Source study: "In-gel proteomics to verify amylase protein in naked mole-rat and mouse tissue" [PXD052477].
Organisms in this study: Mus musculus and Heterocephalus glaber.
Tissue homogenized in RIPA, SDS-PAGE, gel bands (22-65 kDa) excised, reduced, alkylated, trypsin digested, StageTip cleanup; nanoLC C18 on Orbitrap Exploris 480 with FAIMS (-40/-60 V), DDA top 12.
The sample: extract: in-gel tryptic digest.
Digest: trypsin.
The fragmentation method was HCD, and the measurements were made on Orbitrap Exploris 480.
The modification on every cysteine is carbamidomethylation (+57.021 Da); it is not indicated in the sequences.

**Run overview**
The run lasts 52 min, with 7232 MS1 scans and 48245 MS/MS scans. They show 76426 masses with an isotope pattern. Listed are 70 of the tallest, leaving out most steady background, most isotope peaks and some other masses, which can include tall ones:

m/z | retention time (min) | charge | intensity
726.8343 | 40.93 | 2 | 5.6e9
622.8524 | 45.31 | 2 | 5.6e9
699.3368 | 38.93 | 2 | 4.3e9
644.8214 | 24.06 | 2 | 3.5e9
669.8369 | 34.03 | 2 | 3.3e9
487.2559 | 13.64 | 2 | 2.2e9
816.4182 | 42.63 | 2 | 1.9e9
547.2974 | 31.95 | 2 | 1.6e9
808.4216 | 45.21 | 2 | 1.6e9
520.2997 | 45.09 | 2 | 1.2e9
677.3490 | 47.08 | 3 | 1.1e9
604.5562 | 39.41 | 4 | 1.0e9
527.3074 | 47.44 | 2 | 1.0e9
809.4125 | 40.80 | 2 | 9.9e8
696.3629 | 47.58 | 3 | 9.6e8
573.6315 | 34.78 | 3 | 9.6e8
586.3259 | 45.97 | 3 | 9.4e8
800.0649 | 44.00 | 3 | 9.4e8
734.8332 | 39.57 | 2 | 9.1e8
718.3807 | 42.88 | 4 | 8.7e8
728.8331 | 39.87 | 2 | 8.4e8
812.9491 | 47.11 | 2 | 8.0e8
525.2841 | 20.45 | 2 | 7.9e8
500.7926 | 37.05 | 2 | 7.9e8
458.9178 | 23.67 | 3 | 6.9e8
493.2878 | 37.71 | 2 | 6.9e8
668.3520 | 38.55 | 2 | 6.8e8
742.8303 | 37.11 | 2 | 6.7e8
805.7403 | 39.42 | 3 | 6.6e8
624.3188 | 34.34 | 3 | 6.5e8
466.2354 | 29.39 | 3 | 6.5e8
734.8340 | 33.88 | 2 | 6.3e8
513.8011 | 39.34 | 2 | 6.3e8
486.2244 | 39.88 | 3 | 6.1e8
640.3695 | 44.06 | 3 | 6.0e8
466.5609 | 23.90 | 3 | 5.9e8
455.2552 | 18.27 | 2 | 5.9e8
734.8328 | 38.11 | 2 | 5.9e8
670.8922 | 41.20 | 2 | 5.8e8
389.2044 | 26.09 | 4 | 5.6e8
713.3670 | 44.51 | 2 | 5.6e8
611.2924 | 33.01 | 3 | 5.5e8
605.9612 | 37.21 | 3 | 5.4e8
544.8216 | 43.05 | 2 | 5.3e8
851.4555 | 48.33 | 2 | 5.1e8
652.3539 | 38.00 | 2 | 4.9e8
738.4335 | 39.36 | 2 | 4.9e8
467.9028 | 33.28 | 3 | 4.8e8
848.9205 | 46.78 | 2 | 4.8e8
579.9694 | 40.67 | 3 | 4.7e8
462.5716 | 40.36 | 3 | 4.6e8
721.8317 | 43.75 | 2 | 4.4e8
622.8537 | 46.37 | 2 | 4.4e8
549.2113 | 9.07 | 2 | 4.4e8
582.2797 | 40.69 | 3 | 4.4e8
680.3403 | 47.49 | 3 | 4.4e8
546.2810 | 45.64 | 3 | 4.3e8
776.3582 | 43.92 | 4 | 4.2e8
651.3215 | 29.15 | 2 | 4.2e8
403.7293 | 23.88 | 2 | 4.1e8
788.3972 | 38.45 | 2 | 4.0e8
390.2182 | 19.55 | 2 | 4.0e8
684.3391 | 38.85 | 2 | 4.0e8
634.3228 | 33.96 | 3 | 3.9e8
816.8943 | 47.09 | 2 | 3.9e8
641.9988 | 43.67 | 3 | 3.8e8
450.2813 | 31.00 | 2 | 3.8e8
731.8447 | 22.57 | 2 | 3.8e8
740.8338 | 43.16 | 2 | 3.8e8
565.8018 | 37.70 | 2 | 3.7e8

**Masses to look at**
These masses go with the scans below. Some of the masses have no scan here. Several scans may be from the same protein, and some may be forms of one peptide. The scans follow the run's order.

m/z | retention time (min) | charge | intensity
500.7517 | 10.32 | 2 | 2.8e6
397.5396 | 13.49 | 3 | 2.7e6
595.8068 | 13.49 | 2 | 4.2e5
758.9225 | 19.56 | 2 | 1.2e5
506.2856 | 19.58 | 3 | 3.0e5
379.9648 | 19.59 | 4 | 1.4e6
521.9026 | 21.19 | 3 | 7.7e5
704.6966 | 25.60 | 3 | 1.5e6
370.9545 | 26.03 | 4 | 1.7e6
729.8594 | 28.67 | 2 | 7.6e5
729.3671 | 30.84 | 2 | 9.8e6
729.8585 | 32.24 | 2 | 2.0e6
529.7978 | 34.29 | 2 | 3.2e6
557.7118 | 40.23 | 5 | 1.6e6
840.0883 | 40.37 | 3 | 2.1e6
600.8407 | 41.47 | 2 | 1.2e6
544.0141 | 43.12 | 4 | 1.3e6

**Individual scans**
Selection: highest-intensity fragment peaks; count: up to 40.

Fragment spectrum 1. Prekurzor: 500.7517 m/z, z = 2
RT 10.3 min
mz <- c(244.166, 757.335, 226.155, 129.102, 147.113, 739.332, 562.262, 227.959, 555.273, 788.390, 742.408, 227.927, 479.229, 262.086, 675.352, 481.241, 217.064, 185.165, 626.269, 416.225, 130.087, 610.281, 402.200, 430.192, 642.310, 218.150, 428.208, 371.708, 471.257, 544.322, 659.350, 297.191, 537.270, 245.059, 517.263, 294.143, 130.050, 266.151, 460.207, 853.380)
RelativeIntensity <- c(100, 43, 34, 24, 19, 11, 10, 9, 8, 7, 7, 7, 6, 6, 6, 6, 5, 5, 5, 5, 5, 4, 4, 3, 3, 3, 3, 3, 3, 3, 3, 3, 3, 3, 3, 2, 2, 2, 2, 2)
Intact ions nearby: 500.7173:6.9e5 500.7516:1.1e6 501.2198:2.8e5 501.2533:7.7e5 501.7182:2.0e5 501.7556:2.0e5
Ions assigned:
244.166: y_2
757.335: b_7
226.155: y_2-H2O
129.102: y_1-H2O
147.113: y_1
739.332: b_7-H2O
555.273: b_5
742.408: y_7
130.087: y_1-NH3
402.200: int. KASD
642.310: b_6
371.708: y_7^2
297.191: int. PKA
537.270: b_5-H2O
517.263: y_5
130.050: b_1
Top candidate: [Acetyl]-SEPKASDPK
Reliability: very high
Source protein: Serine/threonine-protein phosphatase (PPP3CA, A0A0P6JIW3, Heterocephalus glaber)

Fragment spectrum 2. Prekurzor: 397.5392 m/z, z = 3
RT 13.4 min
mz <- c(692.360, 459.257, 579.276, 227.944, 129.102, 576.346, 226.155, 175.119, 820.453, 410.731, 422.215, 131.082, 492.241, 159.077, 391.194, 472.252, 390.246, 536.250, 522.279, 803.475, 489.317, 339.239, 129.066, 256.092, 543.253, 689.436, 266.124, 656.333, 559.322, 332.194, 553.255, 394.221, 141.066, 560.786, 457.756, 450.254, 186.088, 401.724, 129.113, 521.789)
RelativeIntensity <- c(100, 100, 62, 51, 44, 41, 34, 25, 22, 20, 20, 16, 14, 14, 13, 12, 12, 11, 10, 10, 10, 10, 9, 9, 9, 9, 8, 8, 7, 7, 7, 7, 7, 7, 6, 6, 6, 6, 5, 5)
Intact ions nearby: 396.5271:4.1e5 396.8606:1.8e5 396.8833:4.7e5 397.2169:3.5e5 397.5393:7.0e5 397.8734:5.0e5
Ions assigned:
692.360: y_6
459.257: y_8^2
579.276: y_5
226.155: int. PK
175.119: y_1
820.453: y_7
410.731: y_7^2
131.082: a_2
492.241: y_4
159.077: b_2
391.194: y_3
339.239: int. PKL
256.092: b_3-H2O
141.066: b_2-H2O
450.254: y_8-H2O^2
401.724: y_7-H2O^2
129.113: immonium R
Top candidate: ASDPKLSTTDR
Reliability: very high
Source protein: Serine/threonine-protein phosphatase (PPP3CA, A0A0P6JIW3, Heterocephalus glaber)
Probable co-eluting peptide: AGQENISVSKR (3+), giving b_2 129.066, y_3 390.246, y_4 489.317, y_5 576.346, y_6 689.436, y_7 803.475

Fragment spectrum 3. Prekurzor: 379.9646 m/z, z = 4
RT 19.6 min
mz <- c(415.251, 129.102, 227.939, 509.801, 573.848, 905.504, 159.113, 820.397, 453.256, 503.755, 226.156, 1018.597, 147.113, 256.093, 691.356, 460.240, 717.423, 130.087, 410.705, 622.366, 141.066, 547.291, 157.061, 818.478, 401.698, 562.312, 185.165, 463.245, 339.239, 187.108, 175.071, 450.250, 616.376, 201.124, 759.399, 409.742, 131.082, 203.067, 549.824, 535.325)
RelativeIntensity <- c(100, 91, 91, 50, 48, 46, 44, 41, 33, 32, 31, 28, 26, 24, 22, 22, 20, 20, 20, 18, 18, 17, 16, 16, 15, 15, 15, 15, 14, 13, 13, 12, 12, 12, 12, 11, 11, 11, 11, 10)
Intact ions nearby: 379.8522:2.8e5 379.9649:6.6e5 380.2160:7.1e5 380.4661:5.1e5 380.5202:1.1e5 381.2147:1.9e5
Against scan 2, this peptide measures about 326.23 Da heavier. Moved by the same mass, divided by the ion's charge: scan 2's y_3 to 717.423 (y_6 here), y_4 to 818.478 (y_7 here), y_5 to 905.504 (y_8 here), y_6 to 1018.597 (y_9 here), y_7^2 to 573.848 (y_10^2 here).
Ions assigned:
415.251: y_11^3
129.102: y_1-H2O
509.801: y_9^2
573.848: y_10^2
905.504: y_8
453.256: y_8^2
226.156: int. PK
1018.597: y_9
147.113: y_1
256.093: b_3-H2O
717.423: y_6
130.087: y_1-NH3
622.366: y_11^2
141.066: b_2-H2O
818.478: y_7
339.239: int. PKL
175.071: int. SD-CO
616.376: y_5
201.124: int. LS
409.742: y_7^2
131.082: a_2
203.067: int. SD
Top candidate: ASDPKLSTTDRVVK
Reliability: very high
Source protein: Serine/threonine-protein phosphatase (PPP3CA, A0A0P6JIW3, Heterocephalus glaber)
Probable co-eluting peptide: MSVEEVCRK (3+), giving y_3 463.245, y_4 562.312, y_5 691.356, y_6 820.397

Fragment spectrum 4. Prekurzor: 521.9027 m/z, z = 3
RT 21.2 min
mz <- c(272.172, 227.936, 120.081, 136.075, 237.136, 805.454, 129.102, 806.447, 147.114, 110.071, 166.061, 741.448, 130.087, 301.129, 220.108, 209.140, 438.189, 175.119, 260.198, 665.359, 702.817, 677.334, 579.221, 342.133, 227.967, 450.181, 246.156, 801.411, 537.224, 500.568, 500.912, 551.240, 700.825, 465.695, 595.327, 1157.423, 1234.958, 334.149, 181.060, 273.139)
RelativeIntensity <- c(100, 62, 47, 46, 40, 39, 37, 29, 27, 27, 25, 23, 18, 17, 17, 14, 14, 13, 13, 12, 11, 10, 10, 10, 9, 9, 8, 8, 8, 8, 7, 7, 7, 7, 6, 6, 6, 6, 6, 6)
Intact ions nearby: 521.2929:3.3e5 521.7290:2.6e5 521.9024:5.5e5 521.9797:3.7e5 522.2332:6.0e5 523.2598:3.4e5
Ions assigned:
120.081: immonium F
136.075: immonium Y
129.102: y_1-H2O
147.114: y_1
110.071: immonium H
130.087: y_1-NH3
301.129: b_2
438.189: b_3
260.198: y_2
665.359: y_5
579.221: b_9^2
450.181: b_7^2
500.568: prec-CH4SO^3
700.825: y_11^2
1157.423: b_9
273.139: a_2
Top candidate: YHHQEGM[Oxidation]EEFLK
Reliability: very high
Source protein: Carboxypeptidase M (Cpm, A0AAX6SHM0, Heterocephalus glaber)

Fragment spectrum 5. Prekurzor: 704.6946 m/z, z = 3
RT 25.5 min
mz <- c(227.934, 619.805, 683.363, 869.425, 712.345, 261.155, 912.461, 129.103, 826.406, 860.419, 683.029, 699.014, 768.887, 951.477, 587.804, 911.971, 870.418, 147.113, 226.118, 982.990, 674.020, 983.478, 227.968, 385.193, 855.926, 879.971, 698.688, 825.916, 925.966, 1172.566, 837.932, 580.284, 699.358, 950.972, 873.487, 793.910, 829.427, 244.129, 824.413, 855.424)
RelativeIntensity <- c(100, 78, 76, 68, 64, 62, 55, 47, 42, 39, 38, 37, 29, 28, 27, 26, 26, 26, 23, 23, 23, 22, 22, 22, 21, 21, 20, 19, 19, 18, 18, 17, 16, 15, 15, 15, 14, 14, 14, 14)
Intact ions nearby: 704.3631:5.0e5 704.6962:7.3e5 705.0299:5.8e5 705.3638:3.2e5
Ions assigned:
619.805: b_11^2
683.363: prec-CH4SO^3+i
869.425: b_16^2
712.345: b_13^2
261.155: y_2
129.103: y_1-H2O
860.419: b_16-H2O^2
683.029: prec-CH4SO^3
768.887: b_14^2
147.113: y_1
982.990: b_18^2
385.193: b_6^2
698.688: prec-NH3^3
825.916: b_15^2
925.966: b_17^2
873.487: y_8
244.129: y_2-NH3
Top candidate: M[Oxidation]PPRRDAVPSDANLNSINK via the M+1 peak
Reliability: high
Source protein: Serine/threonine-protein phosphatase (PPP3CA, A0A0P6JIW3, Heterocephalus glaber)

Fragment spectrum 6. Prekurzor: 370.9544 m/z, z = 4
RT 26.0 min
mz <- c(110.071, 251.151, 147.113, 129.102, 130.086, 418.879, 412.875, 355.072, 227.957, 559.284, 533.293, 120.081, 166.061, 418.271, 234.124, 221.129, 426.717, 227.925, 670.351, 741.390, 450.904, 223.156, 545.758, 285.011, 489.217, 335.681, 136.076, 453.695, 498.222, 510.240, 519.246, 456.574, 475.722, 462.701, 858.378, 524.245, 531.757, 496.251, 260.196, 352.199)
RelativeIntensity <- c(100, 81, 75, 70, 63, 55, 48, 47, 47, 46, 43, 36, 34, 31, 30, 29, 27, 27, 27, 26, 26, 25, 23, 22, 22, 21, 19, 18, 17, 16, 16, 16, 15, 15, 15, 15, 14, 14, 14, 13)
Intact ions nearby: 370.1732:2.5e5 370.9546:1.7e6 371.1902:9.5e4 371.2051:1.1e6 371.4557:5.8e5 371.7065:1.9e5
Ions assigned:
110.071: immonium H
251.151: int. LH
147.113: y_1
129.102: y_1-H2O
130.086: y_1-NH3
418.879: y_11^3
559.284: y_10^2
533.293: y_5
120.081: immonium F
418.271: y_4
426.717: y_8-NH3^2
670.351: y_6
741.390: y_7
223.156: int. LH-CO
335.681: y_6^2
456.574: y_12^3
260.196: y_2
352.199: int. LHT
Top candidate: LLHTFQAHDSAIK
Reliability: high
Source protein: DmX-like protein 2 (GW7_04224, G5C9E0, Heterocephalus glaber)

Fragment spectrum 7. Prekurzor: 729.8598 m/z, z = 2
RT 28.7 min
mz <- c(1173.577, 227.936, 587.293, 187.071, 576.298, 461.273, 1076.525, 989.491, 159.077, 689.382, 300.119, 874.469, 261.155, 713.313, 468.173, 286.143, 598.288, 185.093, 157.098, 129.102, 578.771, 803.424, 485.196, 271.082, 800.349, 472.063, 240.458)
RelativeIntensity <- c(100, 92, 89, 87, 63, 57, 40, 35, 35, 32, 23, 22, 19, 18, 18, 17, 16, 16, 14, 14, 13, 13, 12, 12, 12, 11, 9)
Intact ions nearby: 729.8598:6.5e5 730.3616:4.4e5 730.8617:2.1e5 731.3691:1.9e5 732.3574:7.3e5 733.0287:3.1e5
Ions assigned:
1173.577: y_11
587.293: y_11^2
187.071: b_2
576.298: y_5
461.273: y_4
1076.525: y_10
989.491: y_9
159.077: a_2
689.382: y_6
300.119: int. PSD
874.469: y_8
261.155: y_2
286.143: b_3
598.288: int. PSDANL
185.093: int. PS
157.098: int. PS-CO
129.102: y_1-H2O
578.771: y_11-NH3^2
803.424: y_7
Top candidate: DAVPSDANLN[Deamidated]SINK
Reliability: very high
Source protein: Serine/threonine-protein phosphatase (PPP3CA, A0A0P6JIW3, Heterocephalus glaber)

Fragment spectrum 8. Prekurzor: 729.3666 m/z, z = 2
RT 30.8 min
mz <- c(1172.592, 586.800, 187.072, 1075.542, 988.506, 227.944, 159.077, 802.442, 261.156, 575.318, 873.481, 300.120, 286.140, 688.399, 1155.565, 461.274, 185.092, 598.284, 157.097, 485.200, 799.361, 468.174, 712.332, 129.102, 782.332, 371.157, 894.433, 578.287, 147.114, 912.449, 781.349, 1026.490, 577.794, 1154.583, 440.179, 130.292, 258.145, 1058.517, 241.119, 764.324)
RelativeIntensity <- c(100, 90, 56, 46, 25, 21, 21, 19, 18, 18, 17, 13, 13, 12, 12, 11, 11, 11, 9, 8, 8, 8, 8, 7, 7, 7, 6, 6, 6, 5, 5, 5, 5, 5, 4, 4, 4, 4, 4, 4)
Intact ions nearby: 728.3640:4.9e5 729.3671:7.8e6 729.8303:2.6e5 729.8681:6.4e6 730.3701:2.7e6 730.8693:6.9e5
Relative to scan 7, this peptide measures about 0.99 Da lighter. The peaks in common include scan 7's b_2, b_3, y_2 and y_4. Shifted by that mass: scan 7's y_5 to 575.318, y_6 to 688.399, y_7 to 802.442, y_8 to 873.481, y_9 to 988.506.
Ions assigned:
1172.592: y_11
586.800: y_11^2
187.072: b_2
1075.542: y_10
988.506: y_9
159.077: a_2
802.442: y_7
261.156: y_2
575.318: y_5
873.481: y_8
300.120: int. PSD
286.140: b_3
688.399: y_6
1155.565: y_11-NH3
461.274: y_4
185.092: int. PS
598.284: int. PSDANL
157.097: int. PS-CO
485.200: int. PSDAN
129.102: y_1-H2O
371.157: int. PSDA
578.287: y_11-NH3^2
147.114: y_1
577.794: y_11-H2O^2
1154.583: y_11-H2O
258.145: a_3
1058.517: y_10-NH3
Top candidate: DAVPSDANLNSINK
Reliability: very high
Source protein: Serine/threonine-protein phosphatase (PPP3CA, A0A0P6JIW3, Heterocephalus glaber)

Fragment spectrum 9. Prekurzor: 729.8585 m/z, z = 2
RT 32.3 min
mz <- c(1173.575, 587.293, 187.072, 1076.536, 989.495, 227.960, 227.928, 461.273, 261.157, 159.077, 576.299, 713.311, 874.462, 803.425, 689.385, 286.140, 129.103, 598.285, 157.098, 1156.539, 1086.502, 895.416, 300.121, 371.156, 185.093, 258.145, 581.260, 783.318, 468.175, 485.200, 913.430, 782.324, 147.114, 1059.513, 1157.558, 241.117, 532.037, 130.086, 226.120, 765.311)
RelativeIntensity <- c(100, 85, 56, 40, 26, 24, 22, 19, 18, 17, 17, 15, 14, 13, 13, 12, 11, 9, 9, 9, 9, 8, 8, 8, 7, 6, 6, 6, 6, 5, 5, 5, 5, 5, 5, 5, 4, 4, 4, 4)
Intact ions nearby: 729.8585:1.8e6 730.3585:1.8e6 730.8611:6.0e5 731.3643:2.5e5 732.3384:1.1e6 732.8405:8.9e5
The same precursor as scan 7, but 4 min later. Recurring here: scan 7's y_5, y_6, y_7, y_8, y_9, y_10, y_11 and y_11^2.
Ions assigned:
1173.575: y_11
587.293: y_11^2
187.072: b_2
1076.536: y_10
989.495: y_9
461.273: y_4
261.157: y_2
159.077: a_2
576.299: y_5
874.462: y_8
803.425: y_7
689.385: y_6
286.140: b_3
129.103: y_1-H2O
598.285: int. PSDANL
157.098: int. PS-CO
1156.539: y_11-NH3
300.121: int. PSD
371.156: int. PSDA
185.093: int. PS
258.145: a_3
485.200: int. PSDAN
147.114: y_1
1059.513: y_10-NH3
130.086: y_1-NH3
Top candidate: DAVPSDANLN[Deamidated]SINK
Reliability: very high
Source protein: Serine/threonine-protein phosphatase (PPP3CA, A0A0P6JIW3, Heterocephalus glaber)

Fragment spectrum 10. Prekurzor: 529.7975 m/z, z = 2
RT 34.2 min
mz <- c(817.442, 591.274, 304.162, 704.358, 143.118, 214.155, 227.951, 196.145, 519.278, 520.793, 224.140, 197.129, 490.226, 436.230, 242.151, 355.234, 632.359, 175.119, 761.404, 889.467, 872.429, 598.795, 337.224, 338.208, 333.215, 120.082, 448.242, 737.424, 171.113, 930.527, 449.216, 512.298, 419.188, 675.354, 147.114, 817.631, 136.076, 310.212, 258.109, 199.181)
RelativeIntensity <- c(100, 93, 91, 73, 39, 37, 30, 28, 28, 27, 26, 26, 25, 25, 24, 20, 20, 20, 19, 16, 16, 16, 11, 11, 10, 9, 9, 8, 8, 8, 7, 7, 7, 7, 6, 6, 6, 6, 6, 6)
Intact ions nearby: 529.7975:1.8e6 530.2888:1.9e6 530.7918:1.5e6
Ions assigned:
817.442: y_7
591.274: y_5
304.162: y_2
704.358: y_6
214.155: a_2
520.793: prec-H2O^2
224.140: b_2-H2O
490.226: y_4
242.151: b_2
355.234: b_3
175.119: y_1
337.224: b_3-H2O
338.208: b_3-NH3
737.424: b_7-H2O
930.527: y_8
419.188: y_3
Top candidate: QLLLTADER
Reliability: very high
Source protein: Fructose-bisphosphate aldolase (Aldoa, A0AAX6QZU9, Heterocephalus glaber)
Probable co-eluting peptide: GIQEIADSVK (2+), giving y_1 147.114, b_2 171.113, y_3 333.215, y_4 448.242, y_5 519.278, y_6 632.359, y_7 761.404, y_8 889.467

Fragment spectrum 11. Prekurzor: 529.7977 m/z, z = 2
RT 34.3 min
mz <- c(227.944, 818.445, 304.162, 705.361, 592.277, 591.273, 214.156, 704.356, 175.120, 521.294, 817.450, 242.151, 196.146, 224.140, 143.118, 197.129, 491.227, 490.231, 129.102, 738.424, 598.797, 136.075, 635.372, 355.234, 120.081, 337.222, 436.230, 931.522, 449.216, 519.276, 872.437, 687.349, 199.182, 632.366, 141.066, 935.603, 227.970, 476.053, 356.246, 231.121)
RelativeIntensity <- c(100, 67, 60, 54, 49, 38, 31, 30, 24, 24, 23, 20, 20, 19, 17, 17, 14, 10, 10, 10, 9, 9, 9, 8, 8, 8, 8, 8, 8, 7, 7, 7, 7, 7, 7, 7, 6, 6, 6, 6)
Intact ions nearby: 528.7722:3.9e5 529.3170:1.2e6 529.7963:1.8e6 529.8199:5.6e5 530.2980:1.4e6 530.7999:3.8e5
Same precursor as scan 10 and at about the same time. The peaks in common include scan 10's b_2, b_3, y_1, y_2, y_4, y_5, y_6 and y_7.
Ions assigned:
304.162: y_2
591.273: y_5
214.156: a_2
704.356: y_6
175.120: y_1
817.450: y_7
242.151: b_2
224.140: b_2-H2O
490.231: y_4
355.234: b_3
337.222: b_3-H2O
Top candidate: QLLLTADER
Reliability: very high
Source protein: Fructose-bisphosphate aldolase (Aldoa, A0AAX6QZU9, Heterocephalus glaber)

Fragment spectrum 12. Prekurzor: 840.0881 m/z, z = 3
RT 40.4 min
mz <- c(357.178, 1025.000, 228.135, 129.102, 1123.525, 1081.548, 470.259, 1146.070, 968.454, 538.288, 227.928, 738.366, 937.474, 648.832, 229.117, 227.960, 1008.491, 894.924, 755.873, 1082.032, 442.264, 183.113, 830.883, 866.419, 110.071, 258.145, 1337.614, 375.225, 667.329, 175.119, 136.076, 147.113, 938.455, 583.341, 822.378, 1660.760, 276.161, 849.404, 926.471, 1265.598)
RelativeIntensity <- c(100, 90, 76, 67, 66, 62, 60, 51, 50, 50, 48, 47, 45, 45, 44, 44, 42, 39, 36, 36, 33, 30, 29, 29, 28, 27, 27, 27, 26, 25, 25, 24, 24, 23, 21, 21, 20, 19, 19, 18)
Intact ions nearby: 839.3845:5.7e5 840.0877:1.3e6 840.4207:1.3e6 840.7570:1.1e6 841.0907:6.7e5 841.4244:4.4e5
Ions assigned:
357.178: b_4
1025.000: y_18^2
228.135: b_3
129.102: y_1-H2O
1123.525: y_10
1081.548: y_19^2
470.259: b_5
1146.070: y_20^2
968.454: y_17^2
538.288: y_4
738.366: y_6
937.474: y_8
648.832: b_12^2
229.117: int. VE
1008.491: y_9
894.924: y_16^2
755.873: b_14^2
442.264: a_5
830.883: y_15^2
866.419: y_7
110.071: immonium H
258.145: y_2-H2O
1337.614: y_12
375.225: y_3
667.329: y_5
136.076: immonium Y
147.113: y_1
583.341: b_6
822.378: y_15-NH3^2
1660.760: y_15
276.161: y_2
849.404: y_7-NH3
926.471: b_18^2
Top candidate: GAVEIIFKGHEDVDAAQAEYVEK
Reliability: very high
Source protein: Propionyl-CoA carboxylase beta chain, mitochondrial (Pccb, A0AAX6S0U5, Heterocephalus glaber)

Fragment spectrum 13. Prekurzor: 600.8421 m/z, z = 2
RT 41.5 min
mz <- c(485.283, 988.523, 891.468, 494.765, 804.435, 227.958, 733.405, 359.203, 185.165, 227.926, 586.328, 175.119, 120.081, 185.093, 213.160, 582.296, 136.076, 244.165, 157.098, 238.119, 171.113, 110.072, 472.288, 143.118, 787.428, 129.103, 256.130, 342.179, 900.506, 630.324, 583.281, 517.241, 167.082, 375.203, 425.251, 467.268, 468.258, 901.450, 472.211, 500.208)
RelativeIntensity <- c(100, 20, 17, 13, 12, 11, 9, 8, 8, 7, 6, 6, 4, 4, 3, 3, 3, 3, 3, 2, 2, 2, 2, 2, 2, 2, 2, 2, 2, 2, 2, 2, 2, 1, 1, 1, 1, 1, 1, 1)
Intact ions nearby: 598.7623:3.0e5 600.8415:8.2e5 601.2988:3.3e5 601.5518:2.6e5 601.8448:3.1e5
Ions assigned:
988.523: y_9
891.468: y_8
494.765: y_9^2
804.435: y_7
733.405: y_6
359.203: y_3
185.165: a_2
586.328: y_5
175.119: y_1
120.081: immonium F
213.160: b_2
238.119: int. PSA-H2O
472.288: y_4
256.130: int. PSA
342.179: y_3-NH3
630.324: int. PSAFNI
517.241: int. PSAFN
375.203: int. FNI
Top candidate: VLPSAFNIPSR
Reliability: very high
Source protein: DmX-like protein 2 (GW7_04224, G5C9E0, Heterocephalus glaber)

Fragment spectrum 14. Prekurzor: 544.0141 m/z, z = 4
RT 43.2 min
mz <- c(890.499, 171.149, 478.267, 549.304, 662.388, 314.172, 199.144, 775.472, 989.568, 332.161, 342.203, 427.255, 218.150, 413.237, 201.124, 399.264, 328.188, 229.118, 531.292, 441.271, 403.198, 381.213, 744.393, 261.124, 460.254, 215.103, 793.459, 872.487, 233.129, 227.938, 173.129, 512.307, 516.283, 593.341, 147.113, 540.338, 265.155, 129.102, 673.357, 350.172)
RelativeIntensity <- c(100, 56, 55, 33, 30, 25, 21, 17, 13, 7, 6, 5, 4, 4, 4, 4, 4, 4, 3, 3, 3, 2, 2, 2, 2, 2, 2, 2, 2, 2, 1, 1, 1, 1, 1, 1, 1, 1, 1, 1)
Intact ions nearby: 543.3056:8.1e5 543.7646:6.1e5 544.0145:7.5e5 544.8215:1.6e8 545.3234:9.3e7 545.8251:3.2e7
Ions assigned: no ion series assigned
Top candidate: not identified
Seems to contain ions of: VVDLLAPYAK (2+), giving y_1 147.113, b_2 199.144, y_2 218.150, b_3 314.172, y_3 381.213, b_4 427.255, y_4 478.267, b_5 540.338, y_5 549.304, y_6 662.388, y_7 775.472, y_8 890.499, y_9 989.568

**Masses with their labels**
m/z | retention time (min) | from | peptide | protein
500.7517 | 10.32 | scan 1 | [Acetyl]-SEPKASDPK | PPP3CA
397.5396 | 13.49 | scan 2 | ASDPKLSTTDR | PPP3CA
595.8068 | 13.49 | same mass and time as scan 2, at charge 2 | ASDPKLSTTDR | PPP3CA
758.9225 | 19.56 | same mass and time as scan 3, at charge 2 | ASDPKLSTTDRVVK | PPP3CA
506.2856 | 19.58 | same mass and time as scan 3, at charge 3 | ASDPKLSTTDRVVK | PPP3CA
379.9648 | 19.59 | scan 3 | ASDPKLSTTDRVVK | PPP3CA
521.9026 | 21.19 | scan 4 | YHHQEGM[Oxidation]EEFLK | Cpm
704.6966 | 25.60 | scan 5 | M[Oxidation]PPRRDAVPSDANLNSINK via the M+1 peak | PPP3CA
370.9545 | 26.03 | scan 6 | LLHTFQAHDSAIK | DmX-like protein 2 (G5C9E0)
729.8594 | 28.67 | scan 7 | DAVPSDANLN[Deamidated]SINK | PPP3CA
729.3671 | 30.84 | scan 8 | DAVPSDANLNSINK | PPP3CA
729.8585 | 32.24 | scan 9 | DAVPSDANLN[Deamidated]SINK | PPP3CA
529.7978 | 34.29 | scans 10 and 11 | QLLLTADER | Aldoa
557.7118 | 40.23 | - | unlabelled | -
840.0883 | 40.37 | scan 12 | GAVEIIFKGHEDVDAAQAEYVEK | Pccb
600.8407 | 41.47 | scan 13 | VLPSAFNIPSR | DmX-like protein 2 (G5C9E0)
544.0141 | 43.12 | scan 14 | unlabelled | -

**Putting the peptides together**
- Scans 1, 2, 3, 5, 7, 8 and 9: 5 peptides of Serine/threonine-protein phosphatase (PPP3CA, A0A0P6JIW3, Heterocephalus glaber). These scans cover residues 2-19 and 483-501 of its 521 residues.
- Scans 6 and 13: 2 peptides of DmX-like protein 2 (GW7_04224, G5C9E0, Heterocephalus glaber). These scans cover residues 2992-3004 and 3079-3089 of its 3094 residues.